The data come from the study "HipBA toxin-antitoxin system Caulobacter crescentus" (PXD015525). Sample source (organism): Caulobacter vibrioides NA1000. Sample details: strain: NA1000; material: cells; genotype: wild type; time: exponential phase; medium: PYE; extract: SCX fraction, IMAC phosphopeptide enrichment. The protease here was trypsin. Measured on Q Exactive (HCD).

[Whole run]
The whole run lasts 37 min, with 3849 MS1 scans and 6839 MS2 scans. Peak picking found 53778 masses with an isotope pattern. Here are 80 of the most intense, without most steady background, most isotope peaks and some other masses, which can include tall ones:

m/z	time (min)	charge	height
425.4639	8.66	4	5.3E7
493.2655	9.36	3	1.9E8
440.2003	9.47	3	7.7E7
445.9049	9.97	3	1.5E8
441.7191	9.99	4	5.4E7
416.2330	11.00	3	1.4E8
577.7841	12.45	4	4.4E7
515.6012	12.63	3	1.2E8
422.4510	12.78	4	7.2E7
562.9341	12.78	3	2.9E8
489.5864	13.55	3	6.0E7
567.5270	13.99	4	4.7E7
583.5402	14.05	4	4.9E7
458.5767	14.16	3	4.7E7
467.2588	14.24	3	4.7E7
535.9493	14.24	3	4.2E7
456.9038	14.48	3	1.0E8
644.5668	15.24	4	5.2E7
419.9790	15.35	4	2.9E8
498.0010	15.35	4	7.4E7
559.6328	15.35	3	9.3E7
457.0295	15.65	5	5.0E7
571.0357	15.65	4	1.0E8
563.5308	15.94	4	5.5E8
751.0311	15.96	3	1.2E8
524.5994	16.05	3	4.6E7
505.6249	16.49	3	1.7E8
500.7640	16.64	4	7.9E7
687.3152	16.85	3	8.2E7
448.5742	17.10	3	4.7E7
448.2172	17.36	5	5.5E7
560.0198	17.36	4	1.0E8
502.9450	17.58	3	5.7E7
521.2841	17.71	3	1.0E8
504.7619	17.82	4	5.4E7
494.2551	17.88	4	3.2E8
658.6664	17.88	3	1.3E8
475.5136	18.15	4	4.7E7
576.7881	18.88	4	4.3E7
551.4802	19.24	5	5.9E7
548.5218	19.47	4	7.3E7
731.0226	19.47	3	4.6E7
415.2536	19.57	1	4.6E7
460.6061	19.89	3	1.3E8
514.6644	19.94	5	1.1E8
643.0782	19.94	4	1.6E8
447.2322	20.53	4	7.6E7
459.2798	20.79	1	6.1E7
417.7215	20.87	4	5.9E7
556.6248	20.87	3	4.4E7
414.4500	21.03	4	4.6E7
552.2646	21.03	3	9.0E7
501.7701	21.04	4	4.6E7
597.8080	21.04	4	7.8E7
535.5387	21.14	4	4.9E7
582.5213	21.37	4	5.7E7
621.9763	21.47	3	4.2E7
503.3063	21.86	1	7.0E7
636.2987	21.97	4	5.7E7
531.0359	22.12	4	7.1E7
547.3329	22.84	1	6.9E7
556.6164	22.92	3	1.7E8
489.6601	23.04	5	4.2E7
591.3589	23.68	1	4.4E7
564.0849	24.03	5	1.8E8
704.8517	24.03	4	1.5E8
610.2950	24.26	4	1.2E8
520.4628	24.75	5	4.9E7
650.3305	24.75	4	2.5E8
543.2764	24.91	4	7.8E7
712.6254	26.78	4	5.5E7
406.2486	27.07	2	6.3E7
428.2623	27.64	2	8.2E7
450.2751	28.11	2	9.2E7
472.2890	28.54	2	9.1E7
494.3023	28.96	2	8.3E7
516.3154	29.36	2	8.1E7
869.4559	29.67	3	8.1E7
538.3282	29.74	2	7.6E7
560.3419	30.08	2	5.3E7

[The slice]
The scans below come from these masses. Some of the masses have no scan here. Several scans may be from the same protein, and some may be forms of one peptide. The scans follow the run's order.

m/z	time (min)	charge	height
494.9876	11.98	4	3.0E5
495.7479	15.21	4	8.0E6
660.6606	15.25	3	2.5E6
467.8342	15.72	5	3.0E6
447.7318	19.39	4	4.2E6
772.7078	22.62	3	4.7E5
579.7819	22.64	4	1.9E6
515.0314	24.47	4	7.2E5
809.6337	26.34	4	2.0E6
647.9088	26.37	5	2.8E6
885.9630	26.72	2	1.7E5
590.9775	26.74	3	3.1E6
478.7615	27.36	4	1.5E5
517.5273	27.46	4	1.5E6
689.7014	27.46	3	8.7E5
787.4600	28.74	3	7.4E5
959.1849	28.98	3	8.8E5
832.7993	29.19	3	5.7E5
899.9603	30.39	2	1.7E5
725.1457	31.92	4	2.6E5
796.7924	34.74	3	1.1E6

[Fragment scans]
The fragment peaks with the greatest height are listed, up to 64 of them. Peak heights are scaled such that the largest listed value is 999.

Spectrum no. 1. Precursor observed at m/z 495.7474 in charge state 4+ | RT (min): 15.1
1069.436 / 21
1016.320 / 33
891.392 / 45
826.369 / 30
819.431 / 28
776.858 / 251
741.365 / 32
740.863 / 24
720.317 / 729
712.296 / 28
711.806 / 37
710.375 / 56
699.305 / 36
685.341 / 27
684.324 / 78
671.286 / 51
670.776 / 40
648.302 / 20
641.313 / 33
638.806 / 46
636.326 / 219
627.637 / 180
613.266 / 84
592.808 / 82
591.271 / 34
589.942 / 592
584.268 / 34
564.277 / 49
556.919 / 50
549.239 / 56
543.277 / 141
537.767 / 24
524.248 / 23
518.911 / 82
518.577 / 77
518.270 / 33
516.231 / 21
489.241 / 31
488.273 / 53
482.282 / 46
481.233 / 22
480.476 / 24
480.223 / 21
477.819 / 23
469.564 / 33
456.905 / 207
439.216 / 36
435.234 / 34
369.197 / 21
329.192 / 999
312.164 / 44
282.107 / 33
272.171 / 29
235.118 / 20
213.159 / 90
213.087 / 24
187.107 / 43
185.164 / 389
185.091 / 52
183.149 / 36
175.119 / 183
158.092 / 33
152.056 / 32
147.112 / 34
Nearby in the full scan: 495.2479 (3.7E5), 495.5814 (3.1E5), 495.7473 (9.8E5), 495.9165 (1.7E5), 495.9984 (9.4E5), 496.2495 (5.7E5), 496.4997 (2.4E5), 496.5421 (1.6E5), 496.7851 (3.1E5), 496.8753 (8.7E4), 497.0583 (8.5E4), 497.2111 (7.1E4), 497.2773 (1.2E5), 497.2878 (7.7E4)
Peak labels:
175.119 → y1
329.192 → y3
439.216 → y7++
699.305 → y11++
518.577 → y12+++
556.919 → y13+++
589.942 → y14+++
627.637 → y15+++
213.159 → b2
158.092 → y1-NH3
312.164 → y3-NH3
826.369 → y13-NH3++
185.164 → a2
185.091 → internal DP-CO
213.087 → internal DP
549.239 → internal DRNY
518.911 → y12+++ 13C
Best candidate: VIVDRNYQDRYNDPGR (0.90)
From: Aminoacyl peptidase (CCNA_02753, A0A0H3C9W9)

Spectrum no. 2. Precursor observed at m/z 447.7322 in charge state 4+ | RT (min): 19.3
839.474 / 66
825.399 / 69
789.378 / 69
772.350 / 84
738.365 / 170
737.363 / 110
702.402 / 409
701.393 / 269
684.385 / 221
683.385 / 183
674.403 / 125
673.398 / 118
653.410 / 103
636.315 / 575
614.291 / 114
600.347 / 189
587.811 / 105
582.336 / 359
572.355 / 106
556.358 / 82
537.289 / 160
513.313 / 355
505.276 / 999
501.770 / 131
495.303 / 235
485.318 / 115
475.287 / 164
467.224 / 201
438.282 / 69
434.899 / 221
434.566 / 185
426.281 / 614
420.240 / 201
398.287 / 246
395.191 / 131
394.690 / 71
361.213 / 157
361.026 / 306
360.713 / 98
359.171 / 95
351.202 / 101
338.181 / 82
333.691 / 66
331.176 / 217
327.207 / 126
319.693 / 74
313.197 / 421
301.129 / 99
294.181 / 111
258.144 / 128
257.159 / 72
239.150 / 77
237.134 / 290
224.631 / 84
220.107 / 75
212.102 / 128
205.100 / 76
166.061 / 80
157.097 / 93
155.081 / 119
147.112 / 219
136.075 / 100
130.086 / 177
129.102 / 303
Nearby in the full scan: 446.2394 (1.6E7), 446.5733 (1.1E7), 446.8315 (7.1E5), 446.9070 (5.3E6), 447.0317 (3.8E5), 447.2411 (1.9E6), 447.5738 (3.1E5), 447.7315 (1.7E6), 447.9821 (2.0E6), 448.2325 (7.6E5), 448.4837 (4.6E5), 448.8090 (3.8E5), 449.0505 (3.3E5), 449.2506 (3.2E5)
Peak labels:
147.112 → y1
475.287 → y4
839.474 → y7
420.240 → y7++
501.770 → y8++
537.289 → y9++
587.811 → y10++
237.134 → b2
338.181 → b3
467.224 → b4
614.291 → b5
129.102 → y1-H2O
130.086 → y1-NH3
257.159 → y2-H2O
258.144 → y2-NH3
136.075 → Imm-Y
Best candidate: VHTEFTAYHNISLQK (0.50); or VHTEFTAYHNLSLQK (0.50)
From: TonB-dependent outer membrane receptor (CCNA_01155, A0A0H3C8S1)

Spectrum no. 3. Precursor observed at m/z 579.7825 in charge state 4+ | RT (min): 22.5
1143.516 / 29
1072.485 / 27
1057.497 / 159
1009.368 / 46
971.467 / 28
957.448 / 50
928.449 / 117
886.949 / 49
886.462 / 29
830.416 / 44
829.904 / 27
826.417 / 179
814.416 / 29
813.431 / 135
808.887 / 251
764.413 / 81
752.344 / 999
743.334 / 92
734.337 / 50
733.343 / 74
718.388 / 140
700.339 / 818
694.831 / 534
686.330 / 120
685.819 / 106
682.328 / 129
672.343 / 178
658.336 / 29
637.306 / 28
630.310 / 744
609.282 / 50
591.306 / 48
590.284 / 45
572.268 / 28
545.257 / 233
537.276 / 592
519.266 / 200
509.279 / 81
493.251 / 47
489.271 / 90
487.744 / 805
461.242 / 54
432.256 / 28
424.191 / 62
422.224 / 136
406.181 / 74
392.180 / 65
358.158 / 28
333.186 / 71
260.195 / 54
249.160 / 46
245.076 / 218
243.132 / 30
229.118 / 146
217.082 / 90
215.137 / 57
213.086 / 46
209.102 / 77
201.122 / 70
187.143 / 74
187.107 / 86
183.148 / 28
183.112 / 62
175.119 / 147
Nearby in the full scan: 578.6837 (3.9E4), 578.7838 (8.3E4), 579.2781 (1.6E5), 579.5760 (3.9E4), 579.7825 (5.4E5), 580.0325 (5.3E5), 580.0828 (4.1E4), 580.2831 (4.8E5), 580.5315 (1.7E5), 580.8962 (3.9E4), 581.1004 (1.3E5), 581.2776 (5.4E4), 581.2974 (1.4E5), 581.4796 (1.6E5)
Peak labels:
175.119 → y1
461.242 → y4
590.284 → y5
422.224 → y7++
487.744 → y8++
545.257 → y9++
630.310 → y11++
694.831 → y12++
752.344 → y13++
808.887 → y14++
209.102 → b2
424.191 → b5
537.276 → b6
700.339 → b7
928.449 → b9
1057.497 → b10
826.417 → y7-NH3
957.448 → y8-NH3
1072.485 → y9-NH3
1143.516 → y10-NH3
685.819 → y12-H2O++
743.334 → y13-H2O++
406.181 → b5-H2O
519.266 → b6-H2O
682.328 → b7-H2O
509.279 → a6
672.343 → a7
187.143 → internal TL-CO
201.122 → internal LD-CO
215.137 → internal TL
217.082 → internal DE-CO
229.118 → internal LD
245.076 → internal DE
358.158 → internal LDE
392.180 → internal YLD
Best candidate: AHGGTLYLDEVADMPRETQGR (0.98)
From: Nitrogen assimilation regulatory protein ntrX (ntrX, A0A0H3C963)

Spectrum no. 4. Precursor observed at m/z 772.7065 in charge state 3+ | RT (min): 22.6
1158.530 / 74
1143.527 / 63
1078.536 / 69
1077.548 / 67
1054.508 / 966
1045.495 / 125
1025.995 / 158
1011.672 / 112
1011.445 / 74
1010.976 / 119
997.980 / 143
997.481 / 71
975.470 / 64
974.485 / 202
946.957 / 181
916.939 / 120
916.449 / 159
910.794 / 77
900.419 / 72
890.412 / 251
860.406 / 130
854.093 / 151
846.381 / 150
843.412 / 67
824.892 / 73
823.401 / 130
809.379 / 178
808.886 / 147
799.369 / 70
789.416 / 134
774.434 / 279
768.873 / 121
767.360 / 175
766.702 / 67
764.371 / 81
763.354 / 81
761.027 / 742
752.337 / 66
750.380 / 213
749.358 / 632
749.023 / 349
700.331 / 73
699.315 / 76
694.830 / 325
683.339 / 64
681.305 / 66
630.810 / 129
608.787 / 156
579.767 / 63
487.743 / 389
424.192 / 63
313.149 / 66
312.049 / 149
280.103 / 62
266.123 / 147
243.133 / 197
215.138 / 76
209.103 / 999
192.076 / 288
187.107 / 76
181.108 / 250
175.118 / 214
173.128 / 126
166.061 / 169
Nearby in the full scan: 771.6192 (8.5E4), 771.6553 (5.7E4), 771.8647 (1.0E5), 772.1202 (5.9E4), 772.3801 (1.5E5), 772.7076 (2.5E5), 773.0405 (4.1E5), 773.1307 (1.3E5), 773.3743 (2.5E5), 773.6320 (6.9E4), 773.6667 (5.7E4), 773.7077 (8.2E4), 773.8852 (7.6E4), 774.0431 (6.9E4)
Same neutral mass as scan 3, in a different charge state and at about the same time. Shared peaks include scan 3's b2, b5, b7, y1, y8++, y12++, y13++ and y14++.
Peak labels:
175.118 → y1
974.485 → y8
487.743 → y8++
694.830 → y12++
752.337 → y13++
808.886 → y14++
890.412 → y15++
946.957 → y16++
997.481 → y17++
1025.995 → y18++
1054.508 → y19++
749.023 → y20+++
209.103 → b2
266.123 → b3
424.192 → b5
700.331 → b7
1143.527 → y10-NH3
1045.495 → y19-H2O++
181.108 → a2
766.702 → precursor-H2O+++
215.138 → internal TL
749.358 → y20+++ 13C
997.980 → y17++ 13C
Best candidate: AHGGTLYLDEVADMPRETQGR (0.99)
From: Nitrogen assimilation regulatory protein ntrX (ntrX, A0A0H3C963)

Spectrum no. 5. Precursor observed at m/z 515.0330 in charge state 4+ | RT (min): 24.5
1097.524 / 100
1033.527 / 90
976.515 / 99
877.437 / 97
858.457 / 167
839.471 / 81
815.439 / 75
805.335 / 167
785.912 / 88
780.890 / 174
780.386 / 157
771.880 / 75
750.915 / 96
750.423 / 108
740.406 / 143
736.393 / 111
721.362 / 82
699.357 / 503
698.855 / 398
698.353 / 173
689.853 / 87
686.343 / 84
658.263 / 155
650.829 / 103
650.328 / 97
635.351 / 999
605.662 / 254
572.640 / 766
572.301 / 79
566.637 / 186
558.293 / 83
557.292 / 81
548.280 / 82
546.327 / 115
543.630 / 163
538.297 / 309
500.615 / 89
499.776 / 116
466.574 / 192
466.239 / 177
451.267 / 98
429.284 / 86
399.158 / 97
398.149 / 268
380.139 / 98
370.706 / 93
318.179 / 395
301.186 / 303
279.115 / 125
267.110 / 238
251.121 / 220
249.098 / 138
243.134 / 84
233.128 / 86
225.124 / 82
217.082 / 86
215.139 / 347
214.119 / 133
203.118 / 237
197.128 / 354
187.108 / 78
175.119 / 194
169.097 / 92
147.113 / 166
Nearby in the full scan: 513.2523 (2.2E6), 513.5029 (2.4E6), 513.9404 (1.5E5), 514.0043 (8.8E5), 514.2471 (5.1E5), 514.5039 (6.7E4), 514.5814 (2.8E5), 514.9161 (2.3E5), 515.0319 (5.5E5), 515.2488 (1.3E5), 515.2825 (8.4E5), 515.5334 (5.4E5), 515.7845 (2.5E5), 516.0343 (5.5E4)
Peak labels:
147.113 → y1
546.327 → y5
740.406 → y7
370.706 → y7++
839.471 → y8
750.423 → y13++
500.615 → y13+++
543.630 → y14+++
858.457 → y15++
572.640 → y15+++
605.662 → y16+++
243.134 → b2
225.124 → b2-H2O
215.139 → a2
548.280 → internal LDRY
Best candidate: EIVSELDRYIVGHAEAKK (0.90)
From: ATP-dependent protease ATPase subunit HslU (hslU, B8GW06)

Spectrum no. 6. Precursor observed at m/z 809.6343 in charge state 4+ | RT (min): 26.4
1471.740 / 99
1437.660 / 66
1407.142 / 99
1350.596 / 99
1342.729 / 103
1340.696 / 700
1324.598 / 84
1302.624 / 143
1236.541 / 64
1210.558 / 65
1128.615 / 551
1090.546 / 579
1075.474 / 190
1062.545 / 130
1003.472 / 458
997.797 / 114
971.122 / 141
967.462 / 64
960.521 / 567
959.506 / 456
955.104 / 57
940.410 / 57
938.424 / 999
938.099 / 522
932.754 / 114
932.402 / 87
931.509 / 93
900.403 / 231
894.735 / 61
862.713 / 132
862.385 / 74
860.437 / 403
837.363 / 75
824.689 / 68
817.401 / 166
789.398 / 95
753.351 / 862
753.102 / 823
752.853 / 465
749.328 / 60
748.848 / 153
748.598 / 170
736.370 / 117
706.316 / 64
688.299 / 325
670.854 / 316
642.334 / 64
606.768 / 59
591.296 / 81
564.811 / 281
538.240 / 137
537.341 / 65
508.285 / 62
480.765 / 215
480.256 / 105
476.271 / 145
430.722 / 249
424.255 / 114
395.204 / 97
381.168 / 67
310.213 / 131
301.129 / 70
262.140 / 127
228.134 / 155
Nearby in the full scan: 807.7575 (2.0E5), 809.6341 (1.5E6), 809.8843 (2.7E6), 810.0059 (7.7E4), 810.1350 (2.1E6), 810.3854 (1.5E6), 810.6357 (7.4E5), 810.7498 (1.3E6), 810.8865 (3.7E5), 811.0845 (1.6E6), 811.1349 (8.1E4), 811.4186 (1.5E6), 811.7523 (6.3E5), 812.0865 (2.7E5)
Peak labels:
262.140 → y2
476.271 → y4
591.296 → y5
706.316 → y6
837.363 → y7
938.424 → y8
1075.474 → y9
538.240 → y9++
606.768 → y10++
688.299 → y11++
1236.541 → y20++
824.689 → y20+++
862.385 → y21+++
900.403 → y22+++
938.099 → y23+++
971.122 → y24+++
1003.472 → y25+++
752.853 → y25++++
228.134 → b3
424.255 → b5
537.341 → b6
310.213 → internal PVI
753.102 → y25++++ 13C
753.351 → y25++++ 13C2
862.713 → y21+++ 13C
Best candidate: AGVPVINLNQDASRYFDYHHTMDDTLDK (0.99)
From: Carboxypeptidase Q (CCNA_02627, A0A0H3CB13)

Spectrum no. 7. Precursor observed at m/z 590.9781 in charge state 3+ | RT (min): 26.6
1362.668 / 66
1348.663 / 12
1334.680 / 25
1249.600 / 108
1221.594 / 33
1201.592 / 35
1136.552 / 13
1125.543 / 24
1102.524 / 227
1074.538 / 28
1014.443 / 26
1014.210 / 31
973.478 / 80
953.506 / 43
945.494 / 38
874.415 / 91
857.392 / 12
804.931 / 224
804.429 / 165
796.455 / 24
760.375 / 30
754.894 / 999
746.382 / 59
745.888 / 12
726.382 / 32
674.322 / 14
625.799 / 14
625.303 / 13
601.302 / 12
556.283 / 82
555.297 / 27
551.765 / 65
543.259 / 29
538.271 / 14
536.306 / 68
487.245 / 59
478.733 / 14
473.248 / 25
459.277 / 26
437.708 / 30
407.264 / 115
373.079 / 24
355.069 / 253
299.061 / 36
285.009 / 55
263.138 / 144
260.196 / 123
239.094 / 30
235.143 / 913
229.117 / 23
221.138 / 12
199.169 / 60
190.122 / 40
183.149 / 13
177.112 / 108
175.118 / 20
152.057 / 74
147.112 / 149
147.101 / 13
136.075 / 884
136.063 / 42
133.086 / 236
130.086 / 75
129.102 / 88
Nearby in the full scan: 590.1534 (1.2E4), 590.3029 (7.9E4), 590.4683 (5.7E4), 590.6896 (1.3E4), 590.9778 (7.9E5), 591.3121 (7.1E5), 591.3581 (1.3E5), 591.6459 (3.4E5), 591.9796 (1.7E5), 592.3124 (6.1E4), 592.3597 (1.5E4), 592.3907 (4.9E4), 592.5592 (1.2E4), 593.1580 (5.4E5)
Peak labels:
147.112 → y1
260.196 → y2
407.264 → y3
536.306 → y4
953.506 → y8
1125.543 → y10
726.382 → y13++
754.894 → y14++
804.429 → y15++
263.138 → b2
1136.552 → b11
129.102 → y1-H2O
130.086 → y1-NH3
745.888 → y14-H2O++
746.382 → y14-NH3++
674.322 → b13-NH3++
235.143 → a2
229.117 → internal VE
136.075 → Imm-Y
804.931 → y15++ 13C
Best candidate: YVGGLRGDFGNVEFLK (0.99)
From: TonB-dependent outer membrane receptor (CCNA_01155, A0A0H3C8S1)

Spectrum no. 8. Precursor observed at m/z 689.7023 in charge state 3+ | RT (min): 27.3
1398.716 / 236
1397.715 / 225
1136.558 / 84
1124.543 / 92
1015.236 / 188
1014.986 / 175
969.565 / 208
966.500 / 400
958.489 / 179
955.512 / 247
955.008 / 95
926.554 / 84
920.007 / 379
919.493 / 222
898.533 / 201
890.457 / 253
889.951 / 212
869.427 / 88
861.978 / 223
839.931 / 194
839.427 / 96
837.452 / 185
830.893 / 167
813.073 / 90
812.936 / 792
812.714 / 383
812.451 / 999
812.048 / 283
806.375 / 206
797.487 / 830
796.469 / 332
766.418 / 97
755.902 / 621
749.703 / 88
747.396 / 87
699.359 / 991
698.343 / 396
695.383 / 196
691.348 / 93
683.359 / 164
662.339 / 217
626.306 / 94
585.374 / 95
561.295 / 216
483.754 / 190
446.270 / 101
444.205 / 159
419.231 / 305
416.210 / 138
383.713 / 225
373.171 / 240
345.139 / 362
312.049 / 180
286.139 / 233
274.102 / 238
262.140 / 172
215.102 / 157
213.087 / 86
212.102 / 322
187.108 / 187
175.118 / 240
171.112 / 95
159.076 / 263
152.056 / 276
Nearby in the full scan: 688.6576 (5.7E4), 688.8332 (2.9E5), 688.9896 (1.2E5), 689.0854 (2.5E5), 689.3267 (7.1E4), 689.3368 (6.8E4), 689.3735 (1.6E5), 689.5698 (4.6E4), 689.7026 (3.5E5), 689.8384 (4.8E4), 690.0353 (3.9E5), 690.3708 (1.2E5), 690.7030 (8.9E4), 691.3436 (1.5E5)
Peak labels:
262.140 → y2
698.343 → y6
1397.715 → y12
699.359 → y12++
755.902 → y13++
812.451 → y14++
861.978 → y15++
919.493 → y16++
955.008 → y17++
159.076 → b2
345.139 → b4
444.205 → b5
373.171 → y3-H2O
747.396 → y13-NH3++
212.102 → b3-H2O
416.210 → a5
274.102 → internal SAD
286.139 → internal ADV
1398.716 → y12 13C
Best candidate: ASADVILPLFRADHGLEDK (0.99)
From: Histidinol-phosphatase (CCNA_02335, A0A0H3CA67)

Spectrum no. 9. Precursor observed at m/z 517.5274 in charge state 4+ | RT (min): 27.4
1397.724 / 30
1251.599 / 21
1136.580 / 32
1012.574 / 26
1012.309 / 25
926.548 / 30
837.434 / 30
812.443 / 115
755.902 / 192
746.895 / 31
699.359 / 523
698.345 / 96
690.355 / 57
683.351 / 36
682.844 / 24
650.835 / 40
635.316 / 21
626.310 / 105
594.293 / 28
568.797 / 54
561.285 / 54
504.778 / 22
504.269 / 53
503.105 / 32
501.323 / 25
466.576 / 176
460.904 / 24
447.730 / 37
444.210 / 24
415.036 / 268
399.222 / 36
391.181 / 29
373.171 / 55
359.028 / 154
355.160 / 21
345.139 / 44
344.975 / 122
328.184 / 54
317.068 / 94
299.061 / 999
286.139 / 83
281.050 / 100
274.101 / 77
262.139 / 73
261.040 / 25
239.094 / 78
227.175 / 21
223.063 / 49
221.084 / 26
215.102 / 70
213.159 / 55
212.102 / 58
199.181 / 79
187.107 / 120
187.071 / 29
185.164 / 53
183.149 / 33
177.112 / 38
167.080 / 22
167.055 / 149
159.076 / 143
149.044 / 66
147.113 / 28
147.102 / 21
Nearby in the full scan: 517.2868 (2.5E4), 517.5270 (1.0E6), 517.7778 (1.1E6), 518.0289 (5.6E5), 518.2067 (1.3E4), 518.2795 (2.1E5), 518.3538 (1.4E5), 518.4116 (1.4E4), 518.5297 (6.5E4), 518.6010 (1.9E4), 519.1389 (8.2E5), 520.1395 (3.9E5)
The same neutral mass as scan 8, in a different charge state and at about the same time. Shared peaks include scan 8's b4, b5, y2, y6, y12, y12++, y13++ and y14++.
Peak labels:
147.113 → y1
262.139 → y2
391.181 → y3
504.269 → y4
561.285 → y5
698.345 → y6
594.293 → y10++
650.835 → y11++
1397.724 → y12
699.359 → y12++
466.576 → y12+++
755.902 → y13++
812.443 → y14++
159.076 → b2
345.139 → b4
444.210 → b5
373.171 → y3-H2O
690.355 → y12-H2O++
746.895 → y13-H2O++
212.102 → b3-H2O
274.101 → internal SAD
286.139 → internal ADV
328.184 → internal DVI
399.222 → internal ADVI
Best candidate: ASADVILPLFRADHGLEDK (0.99)
From: Histidinol-phosphatase (CCNA_02335, A0A0H3CA67)

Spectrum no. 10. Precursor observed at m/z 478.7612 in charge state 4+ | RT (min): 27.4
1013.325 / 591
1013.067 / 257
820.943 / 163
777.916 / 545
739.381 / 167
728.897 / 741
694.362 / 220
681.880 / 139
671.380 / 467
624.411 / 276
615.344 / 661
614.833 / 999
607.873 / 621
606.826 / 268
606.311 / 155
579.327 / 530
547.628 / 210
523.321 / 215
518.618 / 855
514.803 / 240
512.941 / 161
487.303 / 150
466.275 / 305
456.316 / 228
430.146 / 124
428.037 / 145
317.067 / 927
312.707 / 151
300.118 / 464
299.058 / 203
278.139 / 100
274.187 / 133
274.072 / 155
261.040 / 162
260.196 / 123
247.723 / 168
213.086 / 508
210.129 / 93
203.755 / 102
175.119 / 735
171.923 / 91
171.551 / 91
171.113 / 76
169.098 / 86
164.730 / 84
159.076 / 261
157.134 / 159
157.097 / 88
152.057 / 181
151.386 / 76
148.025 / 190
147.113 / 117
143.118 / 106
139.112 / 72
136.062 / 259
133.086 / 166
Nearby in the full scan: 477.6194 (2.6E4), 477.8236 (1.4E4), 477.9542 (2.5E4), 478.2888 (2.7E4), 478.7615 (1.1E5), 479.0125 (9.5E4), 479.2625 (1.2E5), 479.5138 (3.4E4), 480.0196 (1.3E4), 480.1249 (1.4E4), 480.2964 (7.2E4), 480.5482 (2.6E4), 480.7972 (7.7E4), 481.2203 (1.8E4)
Peak labels:
175.119 → y1
514.803 → y8++
579.327 → y9++
614.833 → y10++
671.380 → y11++
728.897 → y12++
518.618 → y13+++
820.943 → y14++
547.628 → y14+++
159.076 → b2
300.118 → internal SPD
Best candidate: TGLSPDIAEVIERAERR (0.99)
From: Isoprenyl transferase (uppS, Q9A707)

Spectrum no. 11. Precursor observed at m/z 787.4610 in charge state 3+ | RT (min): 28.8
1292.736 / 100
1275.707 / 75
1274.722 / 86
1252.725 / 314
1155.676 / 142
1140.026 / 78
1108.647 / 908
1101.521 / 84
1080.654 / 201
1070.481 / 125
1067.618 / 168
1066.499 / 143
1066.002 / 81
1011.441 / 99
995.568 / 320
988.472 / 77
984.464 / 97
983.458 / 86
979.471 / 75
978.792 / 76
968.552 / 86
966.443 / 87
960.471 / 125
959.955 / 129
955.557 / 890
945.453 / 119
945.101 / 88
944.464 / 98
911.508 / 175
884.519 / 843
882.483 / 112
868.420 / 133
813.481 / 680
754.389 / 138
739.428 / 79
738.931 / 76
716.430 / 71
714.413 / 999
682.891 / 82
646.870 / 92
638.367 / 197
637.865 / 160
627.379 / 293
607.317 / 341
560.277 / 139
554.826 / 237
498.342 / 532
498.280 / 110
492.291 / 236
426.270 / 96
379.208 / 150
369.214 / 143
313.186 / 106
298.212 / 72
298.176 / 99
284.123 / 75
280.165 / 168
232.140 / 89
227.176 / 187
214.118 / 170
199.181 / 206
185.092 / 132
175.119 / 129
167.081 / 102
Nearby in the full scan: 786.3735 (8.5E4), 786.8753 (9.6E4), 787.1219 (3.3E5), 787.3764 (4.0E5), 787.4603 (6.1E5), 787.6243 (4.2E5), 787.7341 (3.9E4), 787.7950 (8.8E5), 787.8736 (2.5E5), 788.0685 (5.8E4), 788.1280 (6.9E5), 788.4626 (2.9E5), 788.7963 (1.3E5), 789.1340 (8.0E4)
Peak labels:
175.119 → y1
498.342 → y4
627.379 → y5
714.413 → y6
813.481 → y7
884.519 → y8
955.557 → y9
1155.676 → y11
1252.725 → y12
911.508 → y17++
1067.618 → y20++
227.176 → b2
298.212 → b3
426.270 → b4
995.568 → b9
498.280 → b9++
1108.647 → b10
554.826 → b10++
1292.736 → b12
646.870 → b12++
738.931 → b14++
1274.722 → b12-H2O
1275.707 → b12-NH3
637.865 → b12-H2O++
199.181 → a2
1080.654 → a10
167.081 → internal PS-H2O
185.092 → internal PS
280.165 → internal LPS-H2O
298.176 → internal LPS
369.214 → internal PSIA
638.367 → b12-H2O++ 13C
739.428 → b14++ 13C
Best candidate: ILAQLGRENLPSIAAVSEPILR (0.99)
From: Aminoacyl peptidase (CCNA_02753, A0A0H3C9W9)
Apparently also in the isolation window: GGVVNAFDREPDRWLGNSTSDNFDLFGR (4+, m/z 786.13): b3 214.118, y2 232.140, b4 313.186, y3 379.208, y4 492.291, y5 607.317, y6 754.389, y8 983.458

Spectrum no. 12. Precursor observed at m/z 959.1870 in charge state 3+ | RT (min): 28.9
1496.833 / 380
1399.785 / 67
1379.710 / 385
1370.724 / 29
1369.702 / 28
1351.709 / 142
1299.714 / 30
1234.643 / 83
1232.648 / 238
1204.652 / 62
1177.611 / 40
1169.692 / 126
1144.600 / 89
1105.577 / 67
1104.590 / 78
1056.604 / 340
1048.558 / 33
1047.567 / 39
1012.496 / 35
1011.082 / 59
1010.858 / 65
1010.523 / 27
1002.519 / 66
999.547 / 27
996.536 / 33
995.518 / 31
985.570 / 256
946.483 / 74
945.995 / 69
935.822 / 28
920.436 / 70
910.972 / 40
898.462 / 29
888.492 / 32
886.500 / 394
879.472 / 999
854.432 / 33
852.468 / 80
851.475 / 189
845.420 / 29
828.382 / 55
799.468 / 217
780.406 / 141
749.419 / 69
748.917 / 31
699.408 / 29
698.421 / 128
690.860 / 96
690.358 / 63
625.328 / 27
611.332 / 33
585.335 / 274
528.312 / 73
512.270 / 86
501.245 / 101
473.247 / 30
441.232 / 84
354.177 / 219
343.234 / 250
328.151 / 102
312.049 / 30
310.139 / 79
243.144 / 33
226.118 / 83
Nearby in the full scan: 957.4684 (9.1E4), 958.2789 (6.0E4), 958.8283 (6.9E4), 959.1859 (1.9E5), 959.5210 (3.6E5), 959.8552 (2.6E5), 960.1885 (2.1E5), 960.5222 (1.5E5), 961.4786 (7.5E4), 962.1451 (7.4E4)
Peak labels:
343.234 → y3
528.312 → y5
585.335 → y6
698.421 → y7
799.468 → y8
886.500 → y9
985.570 → y10
1056.604 → y11
1169.692 → y12
1399.785 → y14
1496.833 → y15
748.917 → y15++
780.406 → b6
879.472 → b7
1047.567 → b9
1104.590 → b10
1232.648 → b11
1379.710 → b12
690.358 → b12++
945.995 → b17++
995.518 → b18++
1351.709 → y26-NH3++
845.420 → b15-NH3++
851.475 → a7
1204.652 → a11
226.118 → internal QP
310.139 → internal PTE-H2O
328.151 → internal PTE
354.177 → internal PAGQ
441.232 → internal PTEI
501.245 → internal PAGQF
512.270 → internal PTEIA
690.860 → b12++ 13C
Best candidate: RPYSYLVPAGQFPTEIAVSTIGGQPVK (0.99)
From: Aminoacyl peptidase (CCNA_02753, A0A0H3C9W9)

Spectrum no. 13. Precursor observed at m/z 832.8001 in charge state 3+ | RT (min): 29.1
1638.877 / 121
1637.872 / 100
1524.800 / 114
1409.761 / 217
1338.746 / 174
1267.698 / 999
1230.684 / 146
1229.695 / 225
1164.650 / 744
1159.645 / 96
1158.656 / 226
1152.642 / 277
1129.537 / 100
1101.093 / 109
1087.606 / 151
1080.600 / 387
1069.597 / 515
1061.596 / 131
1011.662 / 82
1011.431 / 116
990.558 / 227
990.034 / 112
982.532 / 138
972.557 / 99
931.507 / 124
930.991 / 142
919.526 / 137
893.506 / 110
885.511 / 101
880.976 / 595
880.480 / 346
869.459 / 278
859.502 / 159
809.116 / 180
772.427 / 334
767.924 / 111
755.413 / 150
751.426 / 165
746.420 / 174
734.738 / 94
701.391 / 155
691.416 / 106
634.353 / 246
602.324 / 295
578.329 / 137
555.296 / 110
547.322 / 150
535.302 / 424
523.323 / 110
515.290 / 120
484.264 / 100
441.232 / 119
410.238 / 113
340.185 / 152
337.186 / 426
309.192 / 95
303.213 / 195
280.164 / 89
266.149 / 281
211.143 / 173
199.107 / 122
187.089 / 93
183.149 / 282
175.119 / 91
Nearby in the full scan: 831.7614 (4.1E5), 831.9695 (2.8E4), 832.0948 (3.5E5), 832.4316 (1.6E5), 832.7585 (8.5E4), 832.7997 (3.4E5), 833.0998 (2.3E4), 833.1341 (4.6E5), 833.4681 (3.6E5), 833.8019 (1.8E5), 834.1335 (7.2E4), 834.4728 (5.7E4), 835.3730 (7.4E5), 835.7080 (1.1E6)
Peak labels:
303.213 → y2
515.290 → y4
602.324 → y5
701.391 → y6
772.427 → y7
885.511 → y8
1069.597 → y10
535.302 → y10++
1267.698 → y12
634.353 → y12++
1338.746 → y13
1409.761 → y14
1524.800 → y15
1637.872 → y16
1080.600 → y21++
1164.650 → y23++
809.116 → y24+++
266.149 → b3
337.186 → b4
547.322 → b6
746.420 → b8
859.502 → b9
1087.606 → b11
1158.656 → b12
1229.695 → b13
1152.642 → y11-H2O
931.507 → y18-NH3++
309.192 → a4
183.149 → internal PI-CO
199.107 → internal PT
211.143 → internal PI
410.238 → internal PIAQ
523.323 → internal PIAQI
578.329 → internal PAPIAQ
1638.877 → y16 13C
Best candidate: APPAPIAQILDAAPTPSIAVSPDRK (0.99)
From: Aminoacyl peptidase (CCNA_02753, A0A0H3C9W9)

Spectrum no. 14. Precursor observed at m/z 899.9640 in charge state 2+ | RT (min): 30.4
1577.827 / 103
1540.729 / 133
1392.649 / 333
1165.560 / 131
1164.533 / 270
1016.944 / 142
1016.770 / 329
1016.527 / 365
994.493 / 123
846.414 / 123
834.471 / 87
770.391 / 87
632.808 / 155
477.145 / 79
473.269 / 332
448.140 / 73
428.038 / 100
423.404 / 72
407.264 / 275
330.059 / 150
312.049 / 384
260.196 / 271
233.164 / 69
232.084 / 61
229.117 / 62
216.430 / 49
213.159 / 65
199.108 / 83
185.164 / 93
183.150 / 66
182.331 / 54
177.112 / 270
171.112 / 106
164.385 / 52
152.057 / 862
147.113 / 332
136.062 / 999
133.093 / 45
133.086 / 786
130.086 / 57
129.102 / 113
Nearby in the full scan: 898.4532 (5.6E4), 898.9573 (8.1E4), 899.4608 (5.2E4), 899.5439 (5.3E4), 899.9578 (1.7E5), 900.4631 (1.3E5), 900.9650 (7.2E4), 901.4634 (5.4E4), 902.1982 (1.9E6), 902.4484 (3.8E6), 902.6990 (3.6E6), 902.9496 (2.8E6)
Peak labels:
147.113 → y1
260.196 → y2
407.264 → y3
846.414 → b8
1164.533 → b11
1392.649 → b13
129.102 → y1-H2O
130.086 → y1-NH3
Best candidate: (fo)-YVGGLRGDFGNVEFLK (0.35)
From: TonB-dependent outer membrane receptor (CCNA_01155, A0A0H3C8S1), if the peptide is right

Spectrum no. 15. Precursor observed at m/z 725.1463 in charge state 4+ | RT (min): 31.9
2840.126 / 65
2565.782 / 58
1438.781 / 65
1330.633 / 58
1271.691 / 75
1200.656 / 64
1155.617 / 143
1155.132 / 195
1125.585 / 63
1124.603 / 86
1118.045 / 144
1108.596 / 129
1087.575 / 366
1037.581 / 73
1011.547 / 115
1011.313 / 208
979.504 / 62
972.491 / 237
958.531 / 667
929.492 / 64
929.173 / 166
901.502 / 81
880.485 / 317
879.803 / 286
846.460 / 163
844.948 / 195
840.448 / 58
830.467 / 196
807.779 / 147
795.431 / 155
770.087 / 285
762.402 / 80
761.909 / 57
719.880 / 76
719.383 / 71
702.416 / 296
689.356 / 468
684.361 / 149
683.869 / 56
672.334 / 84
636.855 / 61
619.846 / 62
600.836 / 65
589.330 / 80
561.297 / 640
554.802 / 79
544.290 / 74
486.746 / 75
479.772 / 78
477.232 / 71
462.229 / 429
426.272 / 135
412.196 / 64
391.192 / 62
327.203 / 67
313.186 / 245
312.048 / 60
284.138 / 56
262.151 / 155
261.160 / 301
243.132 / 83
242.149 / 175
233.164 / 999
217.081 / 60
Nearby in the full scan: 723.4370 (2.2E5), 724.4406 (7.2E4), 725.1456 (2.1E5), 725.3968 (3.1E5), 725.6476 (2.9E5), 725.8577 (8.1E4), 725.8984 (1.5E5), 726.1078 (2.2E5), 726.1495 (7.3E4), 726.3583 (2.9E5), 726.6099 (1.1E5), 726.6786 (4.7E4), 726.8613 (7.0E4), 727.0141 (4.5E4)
Peak labels:
589.330 → y5
702.416 → y6
830.467 → y7
901.502 → y8
958.531 → y9
479.772 → y9++
1087.575 → y10
544.290 → y10++
1200.656 → y11
600.836 → y11++
1271.691 → y12
770.087 → y21+++
807.779 → y22+++
879.803 → y24+++
261.160 → b2
477.232 → b4
1155.132 → b21++
619.846 → b11-NH3++
683.869 → b12-H2O++
684.361 → b12-NH3++
840.448 → b15-H2O++
233.164 → a2
217.081 → internal TD
242.149 → internal QI
243.132 → internal EL
313.186 → internal AQI
Best candidate: LFTDLPLDRIAELEALEGAQINEAKK (0.90)
From: Tyrosine--tRNA ligase (tyrS, B8GWL9)

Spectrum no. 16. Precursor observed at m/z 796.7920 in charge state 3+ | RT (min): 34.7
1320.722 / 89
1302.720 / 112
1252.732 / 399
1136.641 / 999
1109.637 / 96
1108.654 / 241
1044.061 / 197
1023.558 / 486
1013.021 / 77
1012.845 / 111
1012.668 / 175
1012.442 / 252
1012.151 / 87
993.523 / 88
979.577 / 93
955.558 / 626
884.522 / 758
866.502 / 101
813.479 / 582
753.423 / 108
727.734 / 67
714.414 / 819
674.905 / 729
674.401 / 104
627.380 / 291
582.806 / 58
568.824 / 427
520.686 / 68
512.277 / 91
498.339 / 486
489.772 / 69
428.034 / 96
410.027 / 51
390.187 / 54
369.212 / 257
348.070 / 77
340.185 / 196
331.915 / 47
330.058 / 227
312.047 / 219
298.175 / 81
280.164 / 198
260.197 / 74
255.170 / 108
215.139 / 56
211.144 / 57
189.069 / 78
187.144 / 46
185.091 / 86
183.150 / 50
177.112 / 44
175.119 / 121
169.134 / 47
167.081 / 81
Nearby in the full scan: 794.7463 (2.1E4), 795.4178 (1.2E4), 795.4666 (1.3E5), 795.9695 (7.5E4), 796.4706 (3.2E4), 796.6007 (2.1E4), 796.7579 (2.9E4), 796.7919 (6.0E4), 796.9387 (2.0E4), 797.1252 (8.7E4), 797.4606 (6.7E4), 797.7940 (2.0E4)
Relative to scan 11, this peptide measures about 27.99 Da heavier. Recurring here: scan 11's y1, y4, y5, y6, y7, y8, y9 and y12. Shifted by that mass, divided by the ion's charge: that scan's b2 to 255.170, b9 to 1023.558, b9++ to 512.277, b10 to 1136.641, b10++ to 568.824.
Peak labels:
175.119 → y1
498.339 → y4
627.380 → y5
714.414 → y6
813.479 → y7
884.522 → y8
955.558 → y9
1252.732 → y12
255.170 → b2
1023.558 → b9
512.277 → b9++
1136.641 → b10
568.824 → b10++
1320.722 → b12
866.502 → y8-H2O
674.401 → y13-H2O++
1302.720 → b12-H2O
167.081 → internal PS-H2O
183.150 → internal LP-CO
185.091 → internal PS
211.144 → internal LP
280.164 → internal LPS-H2O
298.175 → internal LPS
340.185 → internal EPI
369.212 → internal PSIA
Best candidate: (fo)-ILAQLGRENLPSIAAVSEPILR (0.70)
From: Aminoacyl peptidase (CCNA_02753, A0A0H3C9W9), if the peptide is right

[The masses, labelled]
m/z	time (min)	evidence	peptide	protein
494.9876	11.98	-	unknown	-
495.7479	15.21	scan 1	VIVDRNYQDRYNDPGR	Aminoacyl peptidase (A0A0H3C9W9)
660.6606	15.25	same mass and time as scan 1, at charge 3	VIVDRNYQDRYNDPGR	Aminoacyl peptidase (A0A0H3C9W9)
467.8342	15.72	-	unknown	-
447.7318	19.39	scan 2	VHTEFTAYHNISLQK (I or L uncertain)	TonB-dependent outer membrane receptor (A0A0H3C8S1)
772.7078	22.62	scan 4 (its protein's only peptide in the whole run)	AHGGTLYLDEVADMPRETQGR	ntrX (rests on one peptide)
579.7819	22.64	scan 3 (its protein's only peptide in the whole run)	AHGGTLYLDEVADMPRETQGR	ntrX (rests on one peptide)
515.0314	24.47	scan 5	EIVSELDRYIVGHAEAKK	hslU
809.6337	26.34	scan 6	AGVPVINLNQDASRYFDYHHTMDDTLDK	Carboxypeptidase Q (A0A0H3CB13)
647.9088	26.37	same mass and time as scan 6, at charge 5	AGVPVINLNQDASRYFDYHHTMDDTLDK	Carboxypeptidase Q (A0A0H3CB13)
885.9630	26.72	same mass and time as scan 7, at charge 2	YVGGLRGDFGNVEFLK	TonB-dependent outer membrane receptor (A0A0H3C8S1)
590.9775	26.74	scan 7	YVGGLRGDFGNVEFLK	TonB-dependent outer membrane receptor (A0A0H3C8S1)
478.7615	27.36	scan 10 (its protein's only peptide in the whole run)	TGLSPDIAEVIERAERR	uppS (rests on one peptide)
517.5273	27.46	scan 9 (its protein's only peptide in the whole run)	ASADVILPLFRADHGLEDK	Histidinol-phosphatase (A0A0H3CA67) (rests on one peptide)
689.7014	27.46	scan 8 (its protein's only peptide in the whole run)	ASADVILPLFRADHGLEDK	Histidinol-phosphatase (A0A0H3CA67) (rests on one peptide)
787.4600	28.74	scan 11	ILAQLGRENLPSIAAVSEPILR	Aminoacyl peptidase (A0A0H3C9W9)
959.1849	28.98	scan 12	RPYSYLVPAGQFPTEIAVSTIGGQPVK	Aminoacyl peptidase (A0A0H3C9W9)
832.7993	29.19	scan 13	APPAPIAQILDAAPTPSIAVSPDRK	Aminoacyl peptidase (A0A0H3C9W9)
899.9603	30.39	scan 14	(fo)-YVGGLRGDFGNVEFLK (only a guess)	TonB-dependent outer membrane receptor (A0A0H3C8S1), if the peptide is right
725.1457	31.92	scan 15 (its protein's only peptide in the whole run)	LFTDLPLDRIAELEALEGAQINEAKK	tyrS (rests on one peptide)
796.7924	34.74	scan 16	(fo)-ILAQLGRENLPSIAAVSEPILR (uncertain)	Aminoacyl peptidase (A0A0H3C9W9), if the peptide is right

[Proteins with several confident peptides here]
- Scans 1, 11, 12 and 13: 4 peptides of Aminoacyl peptidase (CCNA_02753, A0A0H3C9W9). These scans cover residues 35-81, 281-307 and 422-437 of its 819 residues. Scan 16 may belong here too.
- Scans 2 and 7: 2 peptides of TonB-dependent outer membrane receptor (CCNA_01155, A0A0H3C8S1). These scans cover residues 431-446 and 907-921 of its 977 residues. Scan 14 may belong here too.